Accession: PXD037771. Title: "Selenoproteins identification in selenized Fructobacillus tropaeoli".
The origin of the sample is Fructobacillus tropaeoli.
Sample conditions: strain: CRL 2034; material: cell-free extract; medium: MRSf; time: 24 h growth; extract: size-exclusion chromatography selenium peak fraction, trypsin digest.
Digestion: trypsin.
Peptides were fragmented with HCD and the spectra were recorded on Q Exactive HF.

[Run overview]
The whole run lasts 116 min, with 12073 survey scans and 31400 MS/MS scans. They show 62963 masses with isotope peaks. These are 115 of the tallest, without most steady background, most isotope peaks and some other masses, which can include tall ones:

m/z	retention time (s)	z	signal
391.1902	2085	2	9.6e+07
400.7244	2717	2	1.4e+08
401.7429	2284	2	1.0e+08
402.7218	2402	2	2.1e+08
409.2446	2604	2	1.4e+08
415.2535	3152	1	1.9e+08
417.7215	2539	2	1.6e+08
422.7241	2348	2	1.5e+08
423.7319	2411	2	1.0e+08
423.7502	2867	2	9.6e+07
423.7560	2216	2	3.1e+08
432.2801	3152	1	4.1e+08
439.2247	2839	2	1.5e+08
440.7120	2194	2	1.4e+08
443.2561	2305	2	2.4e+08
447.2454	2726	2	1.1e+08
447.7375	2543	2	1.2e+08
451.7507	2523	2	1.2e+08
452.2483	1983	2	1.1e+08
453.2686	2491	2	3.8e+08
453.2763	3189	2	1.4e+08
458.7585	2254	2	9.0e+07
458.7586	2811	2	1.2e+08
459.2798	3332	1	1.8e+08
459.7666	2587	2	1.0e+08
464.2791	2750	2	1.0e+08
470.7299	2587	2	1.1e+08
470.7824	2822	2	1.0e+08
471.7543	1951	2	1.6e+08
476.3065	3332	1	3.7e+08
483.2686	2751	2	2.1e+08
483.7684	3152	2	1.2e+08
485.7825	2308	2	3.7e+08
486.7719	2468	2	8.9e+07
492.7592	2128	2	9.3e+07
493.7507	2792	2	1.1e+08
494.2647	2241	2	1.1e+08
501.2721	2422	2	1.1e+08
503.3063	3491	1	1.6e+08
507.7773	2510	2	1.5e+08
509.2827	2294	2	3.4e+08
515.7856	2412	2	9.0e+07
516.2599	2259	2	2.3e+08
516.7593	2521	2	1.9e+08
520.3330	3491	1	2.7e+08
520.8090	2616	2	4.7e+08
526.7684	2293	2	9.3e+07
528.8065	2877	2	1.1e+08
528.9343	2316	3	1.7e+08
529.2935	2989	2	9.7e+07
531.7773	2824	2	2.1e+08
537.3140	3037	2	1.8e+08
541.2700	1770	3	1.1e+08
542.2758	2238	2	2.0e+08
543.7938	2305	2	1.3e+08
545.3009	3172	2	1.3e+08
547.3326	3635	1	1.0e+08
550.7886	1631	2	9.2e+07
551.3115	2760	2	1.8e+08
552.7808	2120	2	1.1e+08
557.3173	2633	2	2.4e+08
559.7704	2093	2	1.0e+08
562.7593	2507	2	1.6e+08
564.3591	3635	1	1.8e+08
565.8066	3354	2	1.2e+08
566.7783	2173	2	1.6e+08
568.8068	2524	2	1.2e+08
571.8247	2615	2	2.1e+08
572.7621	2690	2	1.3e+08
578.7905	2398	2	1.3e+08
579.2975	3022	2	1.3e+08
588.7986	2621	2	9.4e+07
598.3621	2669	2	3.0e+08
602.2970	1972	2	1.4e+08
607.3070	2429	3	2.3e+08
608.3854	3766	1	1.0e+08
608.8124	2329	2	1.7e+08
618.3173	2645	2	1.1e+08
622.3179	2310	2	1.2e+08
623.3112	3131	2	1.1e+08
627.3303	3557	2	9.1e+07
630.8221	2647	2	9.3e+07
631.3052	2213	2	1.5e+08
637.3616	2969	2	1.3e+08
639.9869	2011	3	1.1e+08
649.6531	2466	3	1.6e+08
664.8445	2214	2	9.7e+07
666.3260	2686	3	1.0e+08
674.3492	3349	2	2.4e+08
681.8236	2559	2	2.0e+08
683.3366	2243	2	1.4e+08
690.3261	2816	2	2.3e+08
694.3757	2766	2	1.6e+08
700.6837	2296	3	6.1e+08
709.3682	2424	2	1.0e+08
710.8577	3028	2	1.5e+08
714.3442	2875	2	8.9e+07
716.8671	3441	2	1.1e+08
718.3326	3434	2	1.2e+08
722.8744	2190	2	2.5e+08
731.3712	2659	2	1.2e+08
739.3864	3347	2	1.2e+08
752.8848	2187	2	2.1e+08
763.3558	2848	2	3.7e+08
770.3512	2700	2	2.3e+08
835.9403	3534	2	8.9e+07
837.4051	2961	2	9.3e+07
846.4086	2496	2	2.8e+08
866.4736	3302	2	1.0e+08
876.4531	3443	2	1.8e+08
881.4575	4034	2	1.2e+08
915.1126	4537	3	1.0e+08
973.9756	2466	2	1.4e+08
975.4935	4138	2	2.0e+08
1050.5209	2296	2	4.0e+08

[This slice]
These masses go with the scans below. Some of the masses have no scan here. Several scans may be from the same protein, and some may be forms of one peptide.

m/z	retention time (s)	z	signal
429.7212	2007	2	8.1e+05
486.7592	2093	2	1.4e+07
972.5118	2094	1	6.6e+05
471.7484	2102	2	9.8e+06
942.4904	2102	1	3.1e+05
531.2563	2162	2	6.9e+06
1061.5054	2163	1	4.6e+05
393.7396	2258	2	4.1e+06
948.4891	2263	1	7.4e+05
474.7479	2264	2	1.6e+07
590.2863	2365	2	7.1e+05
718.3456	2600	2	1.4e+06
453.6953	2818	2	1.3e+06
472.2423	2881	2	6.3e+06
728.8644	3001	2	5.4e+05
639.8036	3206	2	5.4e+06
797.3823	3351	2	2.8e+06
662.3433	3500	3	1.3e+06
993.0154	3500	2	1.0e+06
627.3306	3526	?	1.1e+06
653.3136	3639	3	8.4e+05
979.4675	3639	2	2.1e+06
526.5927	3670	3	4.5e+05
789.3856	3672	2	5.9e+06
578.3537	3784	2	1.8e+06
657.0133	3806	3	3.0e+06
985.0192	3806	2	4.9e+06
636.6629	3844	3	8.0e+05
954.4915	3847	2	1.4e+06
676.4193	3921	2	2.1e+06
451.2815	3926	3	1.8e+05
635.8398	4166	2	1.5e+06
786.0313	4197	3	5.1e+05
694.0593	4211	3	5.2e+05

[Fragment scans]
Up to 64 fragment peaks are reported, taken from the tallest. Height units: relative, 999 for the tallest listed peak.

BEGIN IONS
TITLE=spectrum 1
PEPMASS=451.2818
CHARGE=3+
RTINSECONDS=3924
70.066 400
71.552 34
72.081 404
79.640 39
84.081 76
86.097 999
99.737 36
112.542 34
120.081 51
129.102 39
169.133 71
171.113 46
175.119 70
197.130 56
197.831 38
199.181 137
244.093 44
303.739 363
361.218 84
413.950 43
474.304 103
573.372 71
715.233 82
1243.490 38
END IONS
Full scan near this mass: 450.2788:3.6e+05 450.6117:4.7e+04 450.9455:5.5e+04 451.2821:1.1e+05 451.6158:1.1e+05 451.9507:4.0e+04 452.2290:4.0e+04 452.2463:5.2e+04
Candidate: LLDAGIPVVIVSR (probable, 90%)
Protein: asparaginase (R53137_KAKDMLNK_00668, A0ABN9YSY0)
Peak annotations:
imm L/I: 86.097
imm V: 72.081
imm P: 70.066
a2: 199.181
y4: 474.304
y3: 361.218
internal PV-CO: 169.133
y5: 573.372
y1: 175.119
internal PV: 197.130
internal GI: 171.113
internal DAG: 244.093

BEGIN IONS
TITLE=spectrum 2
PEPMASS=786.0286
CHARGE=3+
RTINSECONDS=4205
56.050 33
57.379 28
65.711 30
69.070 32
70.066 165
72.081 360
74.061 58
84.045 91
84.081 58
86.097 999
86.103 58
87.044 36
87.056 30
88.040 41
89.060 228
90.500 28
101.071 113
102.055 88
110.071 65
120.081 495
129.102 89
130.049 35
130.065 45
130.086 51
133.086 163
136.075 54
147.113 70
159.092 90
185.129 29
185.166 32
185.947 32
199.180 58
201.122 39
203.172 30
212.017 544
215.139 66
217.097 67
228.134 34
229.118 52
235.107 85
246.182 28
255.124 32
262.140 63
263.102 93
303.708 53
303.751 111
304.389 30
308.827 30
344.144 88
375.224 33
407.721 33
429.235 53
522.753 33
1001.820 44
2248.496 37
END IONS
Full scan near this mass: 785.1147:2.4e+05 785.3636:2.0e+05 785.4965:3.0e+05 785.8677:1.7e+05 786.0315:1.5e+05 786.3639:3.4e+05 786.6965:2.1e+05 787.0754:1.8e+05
Candidate: FDSVEAHYDWLIENDFLDK (uncertain, 60%)
Protein: Ribonucleoside-diphosphate reductase (FTRO_0060910, A0A3F3H4H7), if the peptide is right
Peak annotations:
imm L/I: 86.097
imm F: 120.081
imm V: 72.081
b2: 263.102
imm E-H2O: 84.045
imm W: 159.092
y1-H2O: 129.102
imm E: 102.055
a2: 235.107
y1: 147.113
imm H: 110.071
y2: 262.140
imm K-NH3: 84.081
y1++: 74.061
imm Y: 136.075
internal VE: 229.118
y1-NH3: 130.086
imm D: 88.040
internal VE-CO: 201.122
y3: 375.224
imm N: 87.056

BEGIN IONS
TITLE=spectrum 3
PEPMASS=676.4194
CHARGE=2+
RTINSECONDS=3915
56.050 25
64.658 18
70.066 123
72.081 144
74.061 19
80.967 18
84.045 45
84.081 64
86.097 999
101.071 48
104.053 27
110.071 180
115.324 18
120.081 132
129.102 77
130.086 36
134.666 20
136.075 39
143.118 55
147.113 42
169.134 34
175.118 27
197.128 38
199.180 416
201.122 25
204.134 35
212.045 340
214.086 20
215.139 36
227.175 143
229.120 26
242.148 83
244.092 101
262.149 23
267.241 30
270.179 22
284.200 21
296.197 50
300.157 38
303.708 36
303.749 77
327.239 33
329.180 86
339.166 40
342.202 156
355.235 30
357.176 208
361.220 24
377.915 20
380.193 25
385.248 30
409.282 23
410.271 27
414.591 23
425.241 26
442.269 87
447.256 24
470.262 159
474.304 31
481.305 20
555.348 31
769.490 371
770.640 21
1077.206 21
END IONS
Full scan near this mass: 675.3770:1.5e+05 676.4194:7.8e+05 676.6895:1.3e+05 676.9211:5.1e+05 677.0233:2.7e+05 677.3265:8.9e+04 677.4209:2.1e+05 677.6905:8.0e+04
The same neutral mass as scan 1, in a different charge state and at about the same time. Recurring here: that scan's y1, y3 and y4.
Candidate: LLDAGIPVVIVSR (secure, 99%)
Protein: asparaginase (R53137_KAKDMLNK_00668, A0ABN9YSY0)
Peak annotations:
imm L/I: 86.097
a2: 199.180
y7: 769.490
internal LDAG: 357.176
b5: 470.262
b3: 342.202
imm V: 72.081
b2: 227.175
imm P: 70.066
internal DAG: 244.092
a5: 442.269
internal AGI: 242.148
internal PVV: 296.197
internal PV: 197.128
internal LDA: 300.157
internal PV-CO: 169.134
y4: 474.304
y7++: 385.248
y1: 175.118
internal LD: 229.120
internal LD-CO: 201.122
y3: 361.220
internal IPVV: 409.282
y2: 262.149

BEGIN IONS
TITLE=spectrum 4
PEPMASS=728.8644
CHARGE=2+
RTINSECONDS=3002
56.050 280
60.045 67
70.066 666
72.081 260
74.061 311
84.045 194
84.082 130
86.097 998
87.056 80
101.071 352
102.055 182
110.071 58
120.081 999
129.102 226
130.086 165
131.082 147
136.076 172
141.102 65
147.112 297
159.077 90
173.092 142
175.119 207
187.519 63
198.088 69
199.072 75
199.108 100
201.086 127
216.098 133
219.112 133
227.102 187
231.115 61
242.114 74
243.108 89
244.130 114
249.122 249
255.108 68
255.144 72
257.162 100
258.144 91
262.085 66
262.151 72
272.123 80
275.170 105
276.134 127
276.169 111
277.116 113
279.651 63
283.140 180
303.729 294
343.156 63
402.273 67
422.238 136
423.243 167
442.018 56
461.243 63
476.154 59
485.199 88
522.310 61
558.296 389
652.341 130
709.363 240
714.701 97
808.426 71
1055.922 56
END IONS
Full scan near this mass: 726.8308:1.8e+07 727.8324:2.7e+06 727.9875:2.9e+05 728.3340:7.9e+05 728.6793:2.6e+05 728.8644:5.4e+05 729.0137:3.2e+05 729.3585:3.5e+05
Candidate: GTTNQFVGSGFVSR (probable, 90%)
Protein: Putative hemin transport system permease protein HrtB (FTRO_0100240, A0A3F3HD38)
Peak annotations:
imm F: 120.081
imm Q: 101.071
imm T: 74.061
imm V: 72.081
y7: 709.363
y1: 175.119
imm Q-NH3: 84.045
a2: 131.082
y6: 652.341
internal VGS: 244.130
b2: 159.077
b5-NH3: 485.199
imm N: 87.056
b3-H2O: 242.114
y2: 262.151
y8: 808.426
imm S: 60.045

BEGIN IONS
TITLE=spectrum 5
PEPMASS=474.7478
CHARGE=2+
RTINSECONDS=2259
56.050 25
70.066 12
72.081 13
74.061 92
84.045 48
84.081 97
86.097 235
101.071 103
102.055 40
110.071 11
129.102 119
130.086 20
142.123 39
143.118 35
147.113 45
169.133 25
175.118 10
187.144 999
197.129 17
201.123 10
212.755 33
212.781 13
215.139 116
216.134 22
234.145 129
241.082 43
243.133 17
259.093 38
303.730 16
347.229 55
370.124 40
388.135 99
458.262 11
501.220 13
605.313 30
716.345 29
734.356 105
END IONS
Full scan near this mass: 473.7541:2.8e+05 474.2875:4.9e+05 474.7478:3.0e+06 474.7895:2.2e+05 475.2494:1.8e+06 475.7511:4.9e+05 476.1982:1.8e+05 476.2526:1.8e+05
Candidate: TIEEEISK (secure, 99%)
Protein: Ribonucleoside-diphosphate reductase (FTRO_0060910, A0A3F3H4H7)
Peak annotations:
a2: 187.144
imm L/I: 86.097
y2: 234.145
y1-H2O: 129.102
b2: 215.139
y6: 734.356
internal EEE: 388.135
imm K-NH3: 84.081
a1: 74.061
y3: 347.229
imm E-H2O: 84.045
y1: 147.113
internal EE-H2O: 241.082
internal EEE-H2O: 370.124
imm E: 102.055
internal EE: 259.093
y5: 605.313
y6-H2O: 716.345
y2-H2O: 216.134
y1-NH3: 130.086
b2-H2O: 197.129
internal IE: 243.133
internal IEEE: 501.220
y4-H2O: 458.262
internal IS: 201.123

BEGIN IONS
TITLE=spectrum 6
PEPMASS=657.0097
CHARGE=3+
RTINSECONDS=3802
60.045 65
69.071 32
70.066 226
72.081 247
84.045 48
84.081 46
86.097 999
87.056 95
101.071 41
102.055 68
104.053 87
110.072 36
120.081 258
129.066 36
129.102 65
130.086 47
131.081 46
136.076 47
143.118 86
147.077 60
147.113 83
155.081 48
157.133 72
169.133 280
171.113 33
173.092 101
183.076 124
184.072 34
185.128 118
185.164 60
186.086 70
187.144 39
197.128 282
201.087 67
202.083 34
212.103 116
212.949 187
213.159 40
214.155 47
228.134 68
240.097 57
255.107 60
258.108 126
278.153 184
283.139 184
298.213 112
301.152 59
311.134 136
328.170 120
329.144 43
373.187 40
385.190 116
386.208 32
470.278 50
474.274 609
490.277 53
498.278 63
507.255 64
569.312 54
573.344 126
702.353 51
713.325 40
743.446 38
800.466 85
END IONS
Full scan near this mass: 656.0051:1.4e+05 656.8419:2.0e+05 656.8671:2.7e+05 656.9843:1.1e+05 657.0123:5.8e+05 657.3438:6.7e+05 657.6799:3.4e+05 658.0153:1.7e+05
Candidate: EAGAPVMGIANSAGGIVPVMK (probable, 90%)
Protein: Ribonucleoside-diphosphate reductase (FTRO_0060910, A0A3F3H4H7)
Peak annotations:
imm L/I: 86.097
y4: 474.274
internal PV: 197.128
internal PV-CO: 169.133
imm V: 72.081
imm P: 70.066
y2: 278.153
b4-H2O: 311.134
b3: 258.108
y5: 573.344
b2-H2O: 183.076
internal PVM: 328.170
internal IA: 185.128
internal PVMG: 385.190
a2: 173.092
imm N: 87.056
imm M: 104.053
internal GI-CO: 143.118
y8: 800.466
y1: 147.113
internal IA-CO: 157.133
internal AN: 186.086
a1: 102.055
internal GGI: 228.134
b2: 201.087
imm S: 60.045
y1-H2O: 129.102
b6-H2O: 507.255
internal IV-CO: 185.164
a4: 301.152
b3-H2O: 240.097
internal PVMGIA: 569.312
imm E-H2O: 84.045
y1-NH3: 130.086
imm K-NH3: 84.081
b4: 329.144
internal AG-CO: 101.071
b8: 713.325
internal IV: 213.159
y7: 743.446
internal AG: 129.066
internal NS-H2O: 184.072
internal NS: 202.083
internal GI: 171.113

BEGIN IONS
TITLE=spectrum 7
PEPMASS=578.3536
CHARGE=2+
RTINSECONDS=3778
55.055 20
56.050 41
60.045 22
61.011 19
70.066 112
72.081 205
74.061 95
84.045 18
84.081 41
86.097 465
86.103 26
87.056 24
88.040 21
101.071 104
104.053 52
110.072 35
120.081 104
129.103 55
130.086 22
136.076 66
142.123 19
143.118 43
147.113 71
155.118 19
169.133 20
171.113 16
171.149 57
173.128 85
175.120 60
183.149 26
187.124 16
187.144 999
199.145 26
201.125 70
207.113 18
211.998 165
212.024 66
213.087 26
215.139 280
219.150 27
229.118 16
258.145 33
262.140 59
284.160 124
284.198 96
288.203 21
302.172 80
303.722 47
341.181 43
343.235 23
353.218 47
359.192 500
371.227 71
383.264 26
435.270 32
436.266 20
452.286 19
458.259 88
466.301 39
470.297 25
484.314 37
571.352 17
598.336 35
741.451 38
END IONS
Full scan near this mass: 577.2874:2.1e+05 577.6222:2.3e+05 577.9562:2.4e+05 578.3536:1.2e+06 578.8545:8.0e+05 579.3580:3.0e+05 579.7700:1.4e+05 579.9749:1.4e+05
Candidate: TLSLGLIVPDK (secure, 99%)
Protein: Ribonucleoside-diphosphate reductase (FTRO_0060910, A0A3F3H4H7)
Peak annotations:
a2: 187.144
y3: 359.192
imm L/I: 86.097
b2: 215.139
imm V: 72.081
b3-H2O: 284.160
imm P: 70.066
internal LGL: 284.198
a1: 74.061
y4: 458.259
internal LS-CO: 173.128
b3: 302.172
y7++: 371.227
y1: 147.113
internal LS: 201.125
y2: 262.140
y1-H2O: 129.103
y3-H2O: 341.181
internal LG-CO: 143.118
imm K-NH3: 84.081
y7: 741.451
internal SLG: 258.145
internal GLIV: 383.264
internal PD: 213.087
imm S: 60.045
y1-NH3: 130.086
imm D: 88.040
y5: 571.352
internal LG: 171.113

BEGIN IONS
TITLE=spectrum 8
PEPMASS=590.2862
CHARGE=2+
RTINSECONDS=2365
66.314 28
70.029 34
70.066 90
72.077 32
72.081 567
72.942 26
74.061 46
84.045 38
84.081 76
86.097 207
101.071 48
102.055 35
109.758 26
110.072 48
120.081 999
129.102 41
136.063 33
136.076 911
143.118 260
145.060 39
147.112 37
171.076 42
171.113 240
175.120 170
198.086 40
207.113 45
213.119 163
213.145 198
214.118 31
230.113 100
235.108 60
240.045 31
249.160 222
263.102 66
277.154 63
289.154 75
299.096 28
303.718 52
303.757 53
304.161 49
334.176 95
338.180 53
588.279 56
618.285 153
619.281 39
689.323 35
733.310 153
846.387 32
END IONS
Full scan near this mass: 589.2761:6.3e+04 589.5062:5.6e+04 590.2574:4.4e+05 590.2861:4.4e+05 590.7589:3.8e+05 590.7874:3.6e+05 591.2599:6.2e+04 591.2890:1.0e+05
Candidate: VAYLDGQEER (secure, 99%)
Protein: Replication restart protein PriA (priA, A0A3F3H0V6)
Peak annotations:
imm Y: 136.076
imm V: 72.081
a2: 143.118
b2: 171.113
internal YL-CO: 249.160
imm L/I: 86.097
y1: 175.120
y5: 618.285
y6: 733.310
b3: 334.176
internal YL: 277.154
internal AY: 235.108
y2: 304.161
imm Q: 101.071
internal AY-CO: 207.113
imm E-H2O: 84.045
imm E: 102.055

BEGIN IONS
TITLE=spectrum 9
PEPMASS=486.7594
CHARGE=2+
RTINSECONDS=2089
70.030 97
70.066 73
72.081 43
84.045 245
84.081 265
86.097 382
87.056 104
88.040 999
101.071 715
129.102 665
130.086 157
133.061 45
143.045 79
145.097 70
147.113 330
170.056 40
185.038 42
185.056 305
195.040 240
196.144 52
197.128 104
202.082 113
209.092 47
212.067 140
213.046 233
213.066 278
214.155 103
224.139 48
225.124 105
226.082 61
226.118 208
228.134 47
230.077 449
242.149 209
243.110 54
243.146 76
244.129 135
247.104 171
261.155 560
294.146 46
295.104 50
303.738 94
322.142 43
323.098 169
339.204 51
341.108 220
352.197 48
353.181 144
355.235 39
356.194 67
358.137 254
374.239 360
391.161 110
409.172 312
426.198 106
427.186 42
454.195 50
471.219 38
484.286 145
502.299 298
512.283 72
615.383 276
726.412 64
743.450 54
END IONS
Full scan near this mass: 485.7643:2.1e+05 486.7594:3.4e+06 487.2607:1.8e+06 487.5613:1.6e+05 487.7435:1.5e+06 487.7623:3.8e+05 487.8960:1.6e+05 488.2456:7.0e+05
Candidate: DNQIQLNK (secure, 99%)
Protein: Ribonucleoside-diphosphate reductase (FTRO_0060910, A0A3F3H4H7)
Peak annotations:
a1: 88.040
imm Q: 101.071
y1-H2O: 129.102
y2: 261.155
b2: 230.077
imm L/I: 86.097
y3: 374.239
y1: 147.113
y4: 502.299
y5: 615.383
imm K-NH3: 84.081
b3: 358.137
imm Q-NH3: 84.045
b3-NH3: 341.108
internal QI: 242.149
y1-NH3: 130.086
y4-H2O: 484.286
b2-H2O: 212.067
y2-NH3: 244.129
a2: 202.082
imm N: 87.056
internal QI-CO: 214.155
y2-H2O: 243.146
internal NQI: 356.194
y6-NH3: 726.412
y6: 743.450
internal NQ: 243.110
b4-NH3: 454.195
internal LN: 228.134
internal IQL: 355.235
b4: 471.219

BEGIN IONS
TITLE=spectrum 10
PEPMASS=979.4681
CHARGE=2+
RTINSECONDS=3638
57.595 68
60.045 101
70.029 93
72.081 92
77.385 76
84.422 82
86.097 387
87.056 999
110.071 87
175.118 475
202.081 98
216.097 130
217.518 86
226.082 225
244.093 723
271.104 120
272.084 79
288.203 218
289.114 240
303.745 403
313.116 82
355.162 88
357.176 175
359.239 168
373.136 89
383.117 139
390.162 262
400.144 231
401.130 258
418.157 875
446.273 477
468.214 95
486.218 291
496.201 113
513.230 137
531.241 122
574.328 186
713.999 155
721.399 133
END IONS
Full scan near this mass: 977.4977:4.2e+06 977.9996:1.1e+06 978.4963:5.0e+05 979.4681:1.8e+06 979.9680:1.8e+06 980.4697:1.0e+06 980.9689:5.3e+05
Candidate: SSNELGSDGLYNFQSALR (secure, 99%)
Protein: asparaginase (R53137_KAKDMLNK_00668, A0ABN9YSY0)
Peak annotations:
imm N: 87.056
b4: 418.157
internal NE: 244.093
y4: 446.273
y1: 175.118
imm L/I: 86.097
a4: 390.162
b4-NH3: 401.130
b3: 289.114
b4-H2O: 400.144
internal NE-H2O: 226.082
y2: 288.203
y5: 574.328
internal NEL: 357.176
y3: 359.239
b5-H2O: 513.230
y6: 721.399
internal QS: 216.097
b5: 531.241
b3-H2O: 271.104
a1: 60.045
internal SN: 202.081
b3-NH3: 272.084

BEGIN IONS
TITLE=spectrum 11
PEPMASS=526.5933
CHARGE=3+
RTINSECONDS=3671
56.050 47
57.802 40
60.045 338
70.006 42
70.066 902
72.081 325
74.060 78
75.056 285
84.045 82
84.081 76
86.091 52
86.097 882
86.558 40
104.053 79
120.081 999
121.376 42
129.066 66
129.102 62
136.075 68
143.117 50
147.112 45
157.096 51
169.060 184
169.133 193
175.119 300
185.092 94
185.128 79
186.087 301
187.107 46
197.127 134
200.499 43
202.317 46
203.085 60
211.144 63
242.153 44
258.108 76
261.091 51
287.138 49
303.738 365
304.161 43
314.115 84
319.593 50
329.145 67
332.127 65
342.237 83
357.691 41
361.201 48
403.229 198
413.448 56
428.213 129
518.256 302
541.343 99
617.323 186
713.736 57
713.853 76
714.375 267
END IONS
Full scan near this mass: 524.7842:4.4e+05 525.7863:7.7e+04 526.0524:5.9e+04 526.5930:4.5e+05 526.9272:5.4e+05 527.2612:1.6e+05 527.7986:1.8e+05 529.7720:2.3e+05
Candidate: GQEMALFSPVDVER (secure, 99%)
Protein: Ribonucleoside-diphosphate reductase (FTRO_0060910, A0A3F3H4H7)
Peak annotations:
imm F: 120.081
imm P: 70.066
imm L/I: 86.097
imm S: 60.045
imm V: 72.081
y4: 518.256
b2: 186.087
y1: 175.119
y6: 714.375
y3: 403.229
internal PV-CO: 169.133
y5: 617.323
b2-NH3: 169.060
internal PV: 197.127
internal SP: 185.092
internal EMA-H2O: 314.115
imm E-H2O: 84.045
imm M: 104.053
internal AL: 185.128
internal QE: 258.108
internal EMA: 332.127
internal MA: 203.085
internal EM: 261.091
internal SP-CO: 157.096
y2: 304.161
y6++: 357.691

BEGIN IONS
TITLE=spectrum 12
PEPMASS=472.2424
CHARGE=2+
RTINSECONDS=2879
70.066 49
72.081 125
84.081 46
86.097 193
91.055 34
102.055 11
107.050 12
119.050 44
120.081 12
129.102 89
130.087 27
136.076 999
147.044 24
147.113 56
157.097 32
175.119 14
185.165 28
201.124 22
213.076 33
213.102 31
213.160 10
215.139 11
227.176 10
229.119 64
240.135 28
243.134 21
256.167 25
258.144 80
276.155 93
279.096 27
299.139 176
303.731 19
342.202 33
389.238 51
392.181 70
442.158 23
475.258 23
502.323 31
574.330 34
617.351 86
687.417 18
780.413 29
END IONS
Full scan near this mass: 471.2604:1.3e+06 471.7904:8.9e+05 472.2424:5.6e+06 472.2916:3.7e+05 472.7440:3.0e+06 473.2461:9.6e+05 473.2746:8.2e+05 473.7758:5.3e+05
Candidate: YYDLIEK (secure, 99%)
Protein: Ribonucleoside-diphosphate reductase (FTRO_0060910, A0A3F3H4H7)
Peak annotations:
imm Y: 136.076
imm L/I: 86.097
a2: 299.139
y2: 276.155
y1-H2O: 129.102
y5: 617.351
y2-H2O: 258.144
internal YDL: 392.181
internal DL: 229.119
y1: 147.113
y3: 389.238
imm K-NH3: 84.081
internal DLI: 342.202
y4: 502.323
y6: 780.413
y1-NH3: 130.087
internal YD: 279.096
b3: 442.158
internal DL-CO: 201.124
internal IE: 243.134
imm E: 102.055
internal IE-CO: 215.139
internal LI: 227.176

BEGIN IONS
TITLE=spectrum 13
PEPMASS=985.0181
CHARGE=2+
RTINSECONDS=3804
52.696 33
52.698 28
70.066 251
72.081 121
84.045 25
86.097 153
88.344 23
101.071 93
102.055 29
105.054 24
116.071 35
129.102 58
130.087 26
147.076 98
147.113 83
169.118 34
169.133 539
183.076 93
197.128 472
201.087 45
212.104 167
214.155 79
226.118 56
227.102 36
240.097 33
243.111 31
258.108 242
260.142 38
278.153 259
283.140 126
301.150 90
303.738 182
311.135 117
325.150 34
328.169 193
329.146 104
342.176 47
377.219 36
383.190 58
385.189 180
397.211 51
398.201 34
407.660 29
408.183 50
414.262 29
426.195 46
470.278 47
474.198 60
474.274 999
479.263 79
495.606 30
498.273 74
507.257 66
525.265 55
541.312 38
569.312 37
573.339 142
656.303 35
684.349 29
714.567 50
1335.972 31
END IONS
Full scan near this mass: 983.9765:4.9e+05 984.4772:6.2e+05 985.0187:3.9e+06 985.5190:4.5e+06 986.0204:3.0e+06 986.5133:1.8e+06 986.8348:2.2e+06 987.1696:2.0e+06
Same neutral mass as scan 6, in a different charge state and at about the same time. Shared peaks include that scan's b2, b3, b4, y1, y2, y4 and y5.
Candidate: EAGAPVMGIANSAGGIVPVMK (secure, 99%)
Protein: Ribonucleoside-diphosphate reductase (FTRO_0060910, A0A3F3H4H7)
Peak annotations:
y4: 474.274
internal PV-CO: 169.133
internal PV: 197.128
y2: 278.153
imm P: 70.066
b3: 258.108
internal PVM: 328.169
internal PVMG: 385.189
imm L/I: 86.097
y5: 573.339
imm V: 72.081
b4-H2O: 311.135
b4: 329.146
b2-H2O: 183.076
a4: 301.150
y1: 147.113
internal PVMGI: 498.273
b6-H2O: 507.257
y1-H2O: 129.102
internal GAP: 226.118
b6: 525.265
b5-H2O: 408.183
b5: 426.195
b2: 201.087
y2-H2O: 260.142
internal PVMGIA: 569.312
y3: 377.219
b7: 656.303
a5: 398.201
b3-H2O: 240.097
a1: 102.055
y1-NH3: 130.087
imm E-H2O: 84.045

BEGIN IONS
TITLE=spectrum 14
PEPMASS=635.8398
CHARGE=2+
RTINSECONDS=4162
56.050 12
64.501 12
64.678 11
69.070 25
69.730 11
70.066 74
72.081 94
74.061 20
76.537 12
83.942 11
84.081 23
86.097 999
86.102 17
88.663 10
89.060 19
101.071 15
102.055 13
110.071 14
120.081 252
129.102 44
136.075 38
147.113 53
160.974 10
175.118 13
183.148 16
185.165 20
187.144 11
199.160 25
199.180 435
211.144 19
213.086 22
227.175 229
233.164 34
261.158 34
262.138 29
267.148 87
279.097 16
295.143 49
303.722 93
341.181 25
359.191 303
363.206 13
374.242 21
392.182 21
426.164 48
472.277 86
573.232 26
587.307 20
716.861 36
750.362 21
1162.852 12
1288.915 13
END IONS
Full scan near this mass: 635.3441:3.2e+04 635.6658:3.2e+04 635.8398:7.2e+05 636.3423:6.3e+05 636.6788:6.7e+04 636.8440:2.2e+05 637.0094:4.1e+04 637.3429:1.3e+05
Candidate: ILFFYDLPDK (secure, 99%)
Protein: asparaginase (R53137_KAKDMLNK_00668, A0ABN9YSY0)
Peak annotations:
imm L/I: 86.097
a2: 199.180
y3: 359.191
imm F: 120.081
b2: 227.175
internal FF-CO: 267.148
y4: 472.277
imm P: 70.066
y1: 147.113
internal FF: 295.143
internal FYD: 426.164
y1-H2O: 129.102
imm Y: 136.075
internal LF: 261.158
internal LF-CO: 233.164
y2: 262.138
internal FFYD: 573.232
y3-H2O: 341.181
imm K-NH3: 84.081
internal PD: 213.086
b3: 374.242
internal YDL: 392.182
y6: 750.362
y5: 587.307
internal LP: 211.144
internal YD: 279.097
internal LP-CO: 183.148

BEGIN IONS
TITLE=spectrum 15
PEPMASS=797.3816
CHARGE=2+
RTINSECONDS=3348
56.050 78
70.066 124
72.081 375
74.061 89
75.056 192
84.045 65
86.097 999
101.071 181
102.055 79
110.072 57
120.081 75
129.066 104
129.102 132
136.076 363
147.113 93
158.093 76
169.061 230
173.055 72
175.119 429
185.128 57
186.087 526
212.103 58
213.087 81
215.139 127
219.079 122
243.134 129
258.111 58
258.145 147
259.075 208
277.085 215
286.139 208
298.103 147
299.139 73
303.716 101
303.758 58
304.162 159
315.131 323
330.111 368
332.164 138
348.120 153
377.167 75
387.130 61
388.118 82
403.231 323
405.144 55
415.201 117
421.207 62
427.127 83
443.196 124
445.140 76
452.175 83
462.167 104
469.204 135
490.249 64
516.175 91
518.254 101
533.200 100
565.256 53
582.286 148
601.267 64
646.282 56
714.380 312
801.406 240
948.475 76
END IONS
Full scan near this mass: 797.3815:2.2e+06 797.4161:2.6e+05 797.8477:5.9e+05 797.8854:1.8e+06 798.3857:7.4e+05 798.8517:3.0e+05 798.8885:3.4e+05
Relative to scan 11, this peptide measures about 15.99 Da heavier. The peaks in common include scan 11's b2, y1, y2, y3, y4 and y6.
Candidate: GQEM(+15.99)ALFSPVDVER (secure, 99%)
Protein: Ribonucleoside-diphosphate reductase (FTRO_0060910, A0A3F3H4H7)
Peak annotations:
imm L/I: 86.097
b2: 186.087
y1: 175.119
imm V: 72.081
internal EM(+15.99)A-H2O: 330.111
b3: 315.131
y3: 403.231
y6: 714.380
y7: 801.406
b2-NH3: 169.061
internal EM(+15.99): 277.085
internal EM(+15.99)-H2O: 259.075
imm Q: 101.071
y2: 304.162
internal EM(+15.99)A: 348.120
b6-CH4SO: 582.286
b3-NH3: 298.103
internal M(+15.99)AL: 332.164
b5-CH4SO: 469.204
imm P: 70.066
internal M(+15.99)A: 219.079
b4: 462.167
y4: 518.254
b5: 533.200
b5-NH3: 516.175
imm E: 102.055
b4-NH3: 445.140
a2: 158.093
y8: 948.475
imm F: 120.081
imm E-H2O: 84.045
internal QE: 258.111
internal AL: 185.128
b6: 646.282
internal QEM(+15.99): 405.144

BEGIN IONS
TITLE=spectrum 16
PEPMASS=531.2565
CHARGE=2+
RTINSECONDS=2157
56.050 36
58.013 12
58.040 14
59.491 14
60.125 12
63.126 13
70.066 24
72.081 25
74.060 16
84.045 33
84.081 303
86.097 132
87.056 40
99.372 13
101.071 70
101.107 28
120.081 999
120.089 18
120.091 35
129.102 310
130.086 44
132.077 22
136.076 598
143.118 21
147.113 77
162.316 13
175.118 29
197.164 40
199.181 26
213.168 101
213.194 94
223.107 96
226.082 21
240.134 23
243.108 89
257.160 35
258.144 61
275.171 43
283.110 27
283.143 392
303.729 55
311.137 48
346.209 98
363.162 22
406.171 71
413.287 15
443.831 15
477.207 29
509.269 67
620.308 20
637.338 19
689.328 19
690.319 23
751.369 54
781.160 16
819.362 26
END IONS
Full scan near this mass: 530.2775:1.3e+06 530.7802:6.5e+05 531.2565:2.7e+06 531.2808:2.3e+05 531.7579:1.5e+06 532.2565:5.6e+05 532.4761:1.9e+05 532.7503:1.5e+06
Candidate: FYNQYAQK (secure, 99%)
Protein: Ribonucleoside-diphosphate reductase (FTRO_0060910, A0A3F3H4H7)
Peak annotations:
imm F: 120.081
imm Y: 136.076
a2: 283.143
y1-H2O: 129.102
imm K-NH3: 84.081
y3: 346.209
internal NQ: 243.108
y1: 147.113
internal YNQ: 406.171
imm Q: 101.071
y4: 509.269
y2-NH3: 258.144
y6: 751.369
b2: 311.137
y1-NH3: 130.086
y2: 275.171
imm N: 87.056
y2-H2O: 257.160
imm Q-NH3: 84.045
internal NQYA: 477.207
imm K: 101.107
y5-NH3: 620.308
y5: 637.338

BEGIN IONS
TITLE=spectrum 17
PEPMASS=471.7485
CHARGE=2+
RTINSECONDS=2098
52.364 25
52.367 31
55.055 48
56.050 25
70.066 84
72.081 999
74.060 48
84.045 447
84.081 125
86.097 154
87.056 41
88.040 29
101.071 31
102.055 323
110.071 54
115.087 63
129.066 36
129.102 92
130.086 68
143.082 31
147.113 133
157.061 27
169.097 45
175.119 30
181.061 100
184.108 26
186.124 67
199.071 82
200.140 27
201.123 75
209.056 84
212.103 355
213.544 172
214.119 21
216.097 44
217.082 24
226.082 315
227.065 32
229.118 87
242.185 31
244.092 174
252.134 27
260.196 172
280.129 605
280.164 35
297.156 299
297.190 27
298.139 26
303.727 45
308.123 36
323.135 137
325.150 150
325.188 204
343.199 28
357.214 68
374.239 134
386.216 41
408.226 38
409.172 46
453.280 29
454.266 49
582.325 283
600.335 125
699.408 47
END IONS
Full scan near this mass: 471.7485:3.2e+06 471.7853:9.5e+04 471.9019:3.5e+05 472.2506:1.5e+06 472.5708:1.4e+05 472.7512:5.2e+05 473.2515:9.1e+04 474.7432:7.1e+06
Candidate: ENVEPNLK (secure, 99%)
Protein: Ribonucleoside-diphosphate reductase (FTRO_0060910, A0A3F3H4H7)
Peak annotations:
imm V: 72.081
imm E-H2O: 84.045
internal PN: 212.103
a1: 102.055
b2-H2O: 226.082
y5-H2O: 582.325
internal PNL: 325.188
b2: 244.092
y2: 260.196
imm L/I: 86.097
b3-H2O: 325.150
y3: 374.239
y1: 147.113
imm K-NH3: 84.081
y5: 600.335
y1-H2O: 129.102
internal VE: 229.118
imm P: 70.066
internal VE-CO: 201.123
y3-NH3: 357.214
y1-NH3: 130.086
internal NV-CO: 186.124
y4-NH3: 454.266
y6: 699.408
a2: 216.097
imm N: 87.056
b2-NH3: 227.065
y2-H2O: 242.185
y4-H2O: 453.280
internal PN-CO: 184.108
internal NV: 214.119

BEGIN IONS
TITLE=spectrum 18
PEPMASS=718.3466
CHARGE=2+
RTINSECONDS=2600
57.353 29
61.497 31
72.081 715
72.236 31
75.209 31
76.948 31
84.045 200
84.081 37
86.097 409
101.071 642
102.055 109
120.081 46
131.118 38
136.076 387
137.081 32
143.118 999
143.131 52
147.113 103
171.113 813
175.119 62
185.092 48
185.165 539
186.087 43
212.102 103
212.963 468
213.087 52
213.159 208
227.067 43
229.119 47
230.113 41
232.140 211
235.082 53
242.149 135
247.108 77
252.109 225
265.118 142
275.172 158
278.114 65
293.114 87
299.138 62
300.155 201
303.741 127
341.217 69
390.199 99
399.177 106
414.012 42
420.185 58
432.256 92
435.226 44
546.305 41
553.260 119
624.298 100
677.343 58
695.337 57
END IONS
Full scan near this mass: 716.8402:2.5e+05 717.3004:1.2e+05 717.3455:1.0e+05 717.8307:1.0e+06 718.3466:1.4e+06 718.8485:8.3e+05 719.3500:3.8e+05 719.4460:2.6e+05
Candidate: VLQTSDDMNSIGR (favoured, 70%)
Protein: Ribonucleoside-diphosphate reductase (FTRO_0060910, A0A3F3H4H7), if the peptide is right
Peak annotations:
imm V: 72.081
imm Q: 101.071
a2: 185.165
imm L/I: 86.097
y2: 232.140
b2: 213.159
imm Q-NH3: 84.045
y4: 432.256
b3: 341.217
y1: 175.119
y6: 677.343
y5: 546.305

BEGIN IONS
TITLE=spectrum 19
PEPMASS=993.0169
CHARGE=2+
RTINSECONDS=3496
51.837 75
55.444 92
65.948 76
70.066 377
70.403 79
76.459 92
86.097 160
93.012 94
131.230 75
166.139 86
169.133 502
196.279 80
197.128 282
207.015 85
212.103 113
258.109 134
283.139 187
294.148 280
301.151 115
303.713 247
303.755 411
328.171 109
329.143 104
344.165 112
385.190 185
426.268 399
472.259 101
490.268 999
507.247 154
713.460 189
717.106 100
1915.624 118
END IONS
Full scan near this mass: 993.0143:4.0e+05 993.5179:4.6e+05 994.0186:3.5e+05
Against scan 13, this peptide measures about 16.00 Da heavier. Recurring here: scan 13's b3 and b4. Shifted by that mass: that scan's y2 to 294.148, y4 to 490.268.
Candidate: EAGAPVMGIANSAGGIVPVM(+15.99)K (uncertain, 60%)
Protein: Ribonucleoside-diphosphate reductase (FTRO_0060910, A0A3F3H4H7), if the peptide is right
Peak annotations:
y4: 490.268
y4-CH4SO: 426.268
imm P: 70.066
y2: 294.148
internal PVMG: 385.190
imm L/I: 86.097
b6-H2O: 507.247
b3: 258.109
a4: 301.151
internal PVM(+15.99): 344.165
internal PVM: 328.171
b4: 329.143
y4-H2O: 472.259

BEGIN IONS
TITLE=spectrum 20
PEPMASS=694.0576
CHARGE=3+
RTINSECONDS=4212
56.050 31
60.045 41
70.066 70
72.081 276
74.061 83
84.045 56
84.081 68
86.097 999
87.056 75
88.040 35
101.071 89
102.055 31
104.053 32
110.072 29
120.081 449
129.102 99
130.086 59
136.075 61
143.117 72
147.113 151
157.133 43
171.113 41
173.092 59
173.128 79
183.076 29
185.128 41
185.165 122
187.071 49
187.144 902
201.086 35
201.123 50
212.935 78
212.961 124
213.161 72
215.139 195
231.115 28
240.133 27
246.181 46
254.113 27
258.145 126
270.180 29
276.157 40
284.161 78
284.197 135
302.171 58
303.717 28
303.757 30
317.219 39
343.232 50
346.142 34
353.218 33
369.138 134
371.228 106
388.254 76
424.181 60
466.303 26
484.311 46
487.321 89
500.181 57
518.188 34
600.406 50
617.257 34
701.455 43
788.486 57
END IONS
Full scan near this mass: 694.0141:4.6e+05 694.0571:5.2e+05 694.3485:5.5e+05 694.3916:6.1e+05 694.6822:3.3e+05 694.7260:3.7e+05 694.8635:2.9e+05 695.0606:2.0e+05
Relative to scan 7, this peptide measures about 924.46 Da heavier. The peaks in common include that scan's b2, b3 and y1.
Candidate: TLSLGLIVPDKYYDLIEK (uncertain, 60%)
Protein: Ribonucleoside-diphosphate reductase (FTRO_0060910, A0A3F3H4H7), if the peptide is right
Peak annotations:
imm L/I: 86.097
a2: 187.144
imm V: 72.081
b2: 215.139
y1: 147.113
internal LGL: 284.197
y2-H2O: 258.145
internal IV-CO: 185.165
y3-H2O: 371.228
y1-H2O: 129.102
y1++: 74.061
internal LS-CO: 173.128
b3-H2O: 284.161
internal LG-CO: 143.117
internal IV: 213.161
imm P: 70.066
imm K-NH3: 84.081
imm Y: 136.075
y1-NH3: 130.086
b3: 302.171
imm E-H2O: 84.045
internal LS: 201.123
y4-H2O: 484.311
imm S: 60.045
internal LG: 171.113
y2: 276.157
imm D: 88.040
imm E: 102.055
Further peaks fit a co-eluting peptide: EAADMVLADDNFSTIVAAVK [z=3] - b2 201.086, y2 246.181, y3 317.219, y4 388.254, y5 487.321, b5 518.188, y6 600.406, b6 617.257, y7 701.455, y8 788.486

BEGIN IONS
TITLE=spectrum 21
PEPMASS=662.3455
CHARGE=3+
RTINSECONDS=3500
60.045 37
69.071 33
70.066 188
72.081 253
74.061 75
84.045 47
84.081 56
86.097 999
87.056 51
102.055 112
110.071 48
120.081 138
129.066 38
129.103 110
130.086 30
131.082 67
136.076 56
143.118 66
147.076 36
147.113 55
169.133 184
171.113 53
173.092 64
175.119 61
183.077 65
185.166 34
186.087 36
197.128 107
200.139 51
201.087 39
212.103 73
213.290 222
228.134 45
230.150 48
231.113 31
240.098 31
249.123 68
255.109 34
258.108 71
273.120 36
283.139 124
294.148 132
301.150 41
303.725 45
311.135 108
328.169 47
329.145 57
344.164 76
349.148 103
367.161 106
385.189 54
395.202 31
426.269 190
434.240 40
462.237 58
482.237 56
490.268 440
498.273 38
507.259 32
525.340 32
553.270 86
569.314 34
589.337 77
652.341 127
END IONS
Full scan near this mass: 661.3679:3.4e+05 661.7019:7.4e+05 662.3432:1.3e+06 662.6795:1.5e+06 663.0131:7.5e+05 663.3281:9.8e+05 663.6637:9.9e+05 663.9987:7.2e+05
Compared with scan 13, the neutral mass is about 15.99 Da heavier. Shared peaks include that scan's b2, b3, b4 and y1. Shifted by that mass: that scan's y2 to 294.148, y4 to 490.268, y5 to 589.337.
Candidate: EAGAPVMGIANSAGGIVPVM(+15.99)K (probable, 90%)
Protein: Ribonucleoside-diphosphate reductase (FTRO_0060910, A0A3F3H4H7)
Peak annotations:
imm L/I: 86.097
y4: 490.268
imm V: 72.081
y4-CH4SO: 426.269
imm P: 70.066
internal PV-CO: 169.133
y2: 294.148
a1: 102.055
y1-H2O: 129.103
b4-H2O: 311.135
internal PV: 197.128
y5: 589.337
internal PVM(+15.99): 344.164
y1++: 74.061
b3: 258.108
internal GI-CO: 143.118
b2-H2O: 183.077
a2: 173.092
b4: 329.145
imm K-NH3: 84.081
y1: 147.113
internal PVMG: 385.189
internal GI: 171.113
imm N: 87.056
y2-CH4SO: 230.150
internal PVM: 328.169
imm E-H2O: 84.045
internal GGI: 228.134
a4: 301.150
b2: 201.087
internal AG: 129.066
internal PVMGI: 498.273
imm S: 60.045
internal ANS: 273.120
internal AN: 186.087
internal ANS-H2O: 255.109
internal PVMGIA: 569.314
y5-CH4SO: 525.340
b6-H2O: 507.259
b3-H2O: 240.098
y1-NH3: 130.086
Further peaks fit a co-eluting peptide: EFGAEKPSFETIVASGYR [z=3] - y1 175.119, y3 395.202, y4 482.237, y5 553.270, y6 652.341

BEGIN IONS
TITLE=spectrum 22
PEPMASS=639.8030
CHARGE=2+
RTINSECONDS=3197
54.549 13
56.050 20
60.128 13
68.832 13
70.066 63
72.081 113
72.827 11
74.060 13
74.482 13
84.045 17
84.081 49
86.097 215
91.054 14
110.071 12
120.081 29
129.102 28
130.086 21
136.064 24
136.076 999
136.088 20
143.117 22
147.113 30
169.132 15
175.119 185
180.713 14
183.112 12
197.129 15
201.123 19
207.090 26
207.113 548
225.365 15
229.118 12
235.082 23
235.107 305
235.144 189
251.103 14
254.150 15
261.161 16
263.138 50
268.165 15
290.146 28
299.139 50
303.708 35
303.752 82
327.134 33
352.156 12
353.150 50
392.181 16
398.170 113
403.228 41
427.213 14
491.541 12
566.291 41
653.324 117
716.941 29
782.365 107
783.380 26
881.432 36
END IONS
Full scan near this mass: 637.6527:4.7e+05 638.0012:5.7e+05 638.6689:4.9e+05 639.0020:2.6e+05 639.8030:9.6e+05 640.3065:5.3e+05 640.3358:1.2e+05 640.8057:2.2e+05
Candidate: AYYVESYLDR (secure, 99%)
Protein: Ribonucleoside-diphosphate reductase (FTRO_0060910, A0A3F3H4H7)
Peak annotations:
imm Y: 136.076
a2: 207.113
b2: 235.107
imm L/I: 86.097
internal YV-CO: 235.144
y1: 175.119
y5: 653.324
imm V: 72.081
b3: 398.170
y6: 782.365
internal YY-CO: 299.139
internal YV: 263.138
y4: 566.291
y3: 403.228
y7: 881.432
internal YY: 327.134
y2: 290.146
internal VE-CO: 201.123
imm E-H2O: 84.045
internal YVE: 392.181
internal SY: 251.103
internal VE: 229.118

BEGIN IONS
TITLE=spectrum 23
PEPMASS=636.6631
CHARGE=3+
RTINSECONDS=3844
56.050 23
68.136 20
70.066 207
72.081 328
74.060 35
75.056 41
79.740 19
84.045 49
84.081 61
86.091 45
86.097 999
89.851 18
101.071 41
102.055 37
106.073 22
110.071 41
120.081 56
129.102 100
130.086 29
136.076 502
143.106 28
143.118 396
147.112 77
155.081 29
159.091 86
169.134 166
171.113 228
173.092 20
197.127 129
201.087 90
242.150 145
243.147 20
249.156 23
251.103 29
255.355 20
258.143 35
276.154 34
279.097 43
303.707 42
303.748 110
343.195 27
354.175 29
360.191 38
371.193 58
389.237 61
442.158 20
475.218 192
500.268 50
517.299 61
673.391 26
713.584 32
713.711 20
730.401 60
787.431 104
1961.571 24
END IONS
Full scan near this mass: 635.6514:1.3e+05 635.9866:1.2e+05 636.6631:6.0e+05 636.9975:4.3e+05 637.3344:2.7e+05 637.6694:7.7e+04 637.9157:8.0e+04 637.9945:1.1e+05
Candidate: GIAEPVYDYLGGGVQLEK (secure, 99%)
Protein: asparaginase (R53137_KAKDMLNK_00668, A0ABN9YSY0)
Peak annotations:
imm L/I: 86.097
imm Y: 136.076
a2: 143.118
imm V: 72.081
b2: 171.113
imm P: 70.066
internal PVYD: 475.218
internal PV-CO: 169.134
b3: 242.150
internal PV: 197.127
y8: 787.431
y1-H2O: 129.102
internal AE: 201.087
y1: 147.112
y4: 517.299
imm K-NH3: 84.081
y3: 389.237
y7: 730.401
b4: 371.193
y4-NH3: 500.268
imm E-H2O: 84.045
internal YD: 279.097
imm Q: 101.071
internal PVY: 360.191
imm E: 102.055
y2-H2O: 258.143
y1++: 74.060
y2: 276.154
internal YD-CO: 251.103
y1-NH3: 130.086
a4: 343.195
y6: 673.391
internal YDY: 442.158
internal AE-CO: 173.092

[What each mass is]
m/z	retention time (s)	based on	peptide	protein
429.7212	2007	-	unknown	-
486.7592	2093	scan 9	DNQIQLNK	Ribonucleoside-diphosphate reductase (A0A3F3H4H7)
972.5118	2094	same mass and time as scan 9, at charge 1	DNQIQLNK	Ribonucleoside-diphosphate reductase (A0A3F3H4H7)
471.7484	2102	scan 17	ENVEPNLK	Ribonucleoside-diphosphate reductase (A0A3F3H4H7)
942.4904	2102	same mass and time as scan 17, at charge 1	ENVEPNLK	Ribonucleoside-diphosphate reductase (A0A3F3H4H7)
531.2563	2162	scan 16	FYNQYAQK	Ribonucleoside-diphosphate reductase (A0A3F3H4H7)
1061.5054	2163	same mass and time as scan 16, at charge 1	FYNQYAQK	Ribonucleoside-diphosphate reductase (A0A3F3H4H7)
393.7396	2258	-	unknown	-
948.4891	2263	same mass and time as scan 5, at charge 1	TIEEEISK	Ribonucleoside-diphosphate reductase (A0A3F3H4H7)
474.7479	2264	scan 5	TIEEEISK	Ribonucleoside-diphosphate reductase (A0A3F3H4H7)
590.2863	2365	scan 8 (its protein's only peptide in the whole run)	VAYLDGQEER	priA (rests on one peptide)
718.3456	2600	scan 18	VLQTSDDMNSIGR (uncertain)	Ribonucleoside-diphosphate reductase (A0A3F3H4H7), if the peptide is right
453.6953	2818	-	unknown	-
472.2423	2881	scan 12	YYDLIEK	Ribonucleoside-diphosphate reductase (A0A3F3H4H7)
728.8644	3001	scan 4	GTTNQFVGSGFVSR	Putative hemin transport system permease protein HrtB (A0A3F3HD38)
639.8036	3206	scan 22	AYYVESYLDR	Ribonucleoside-diphosphate reductase (A0A3F3H4H7)
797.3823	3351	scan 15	GQEM(+15.99)ALFSPVDVER	Ribonucleoside-diphosphate reductase (A0A3F3H4H7)
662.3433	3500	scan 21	EAGAPVMGIANSAGGIVPVM(+15.99)K	Ribonucleoside-diphosphate reductase (A0A3F3H4H7)
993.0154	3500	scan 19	EAGAPVMGIANSAGGIVPVM(+15.99)K (uncertain)	Ribonucleoside-diphosphate reductase (A0A3F3H4H7), if the peptide is right
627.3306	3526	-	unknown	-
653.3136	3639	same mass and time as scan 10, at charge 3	SSNELGSDGLYNFQSALR	asparaginase (A0ABN9YSY0)
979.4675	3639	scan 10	SSNELGSDGLYNFQSALR	asparaginase (A0ABN9YSY0)
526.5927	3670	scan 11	GQEMALFSPVDVER	Ribonucleoside-diphosphate reductase (A0A3F3H4H7)
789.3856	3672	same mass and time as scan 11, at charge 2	GQEMALFSPVDVER	Ribonucleoside-diphosphate reductase (A0A3F3H4H7)
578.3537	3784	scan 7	TLSLGLIVPDK	Ribonucleoside-diphosphate reductase (A0A3F3H4H7)
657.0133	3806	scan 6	EAGAPVMGIANSAGGIVPVMK	Ribonucleoside-diphosphate reductase (A0A3F3H4H7)
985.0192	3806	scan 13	EAGAPVMGIANSAGGIVPVMK	Ribonucleoside-diphosphate reductase (A0A3F3H4H7)
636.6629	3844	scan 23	GIAEPVYDYLGGGVQLEK	asparaginase (A0ABN9YSY0)
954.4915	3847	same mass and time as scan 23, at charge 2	GIAEPVYDYLGGGVQLEK	asparaginase (A0ABN9YSY0)
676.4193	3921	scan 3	LLDAGIPVVIVSR	asparaginase (A0ABN9YSY0)
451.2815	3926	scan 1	LLDAGIPVVIVSR	asparaginase (A0ABN9YSY0)
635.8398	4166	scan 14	ILFFYDLPDK	asparaginase (A0ABN9YSY0)
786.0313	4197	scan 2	FDSVEAHYDWLIENDFLDK (uncertain)	Ribonucleoside-diphosphate reductase (A0A3F3H4H7), if the peptide is right
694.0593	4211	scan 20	TLSLGLIVPDKYYDLIEK (uncertain)	Ribonucleoside-diphosphate reductase (A0A3F3H4H7), if the peptide is right

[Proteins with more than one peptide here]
- Scans 1, 3, 10, 14 and 23: 4 peptides of asparaginase (R53137_KAKDMLNK_00668, A0ABN9YSY0). These scans cover residues 112-129, 182-191, 249-261 and 265-282 of its 320 residues.
- Scans 5, 6, 7, 9, 11, 12, 13, 15, 16, 17, 21 and 22: 9 peptides of Ribonucleoside-diphosphate reductase (FTRO_0060910, A0A3F3H4H7). These scans cover residues 25-32, 43-50, 104-111, 116-125, 212-232, 281-312 and 345-352 of its 723 residues. Scans 2, 18, 19 and 20 may belong here too.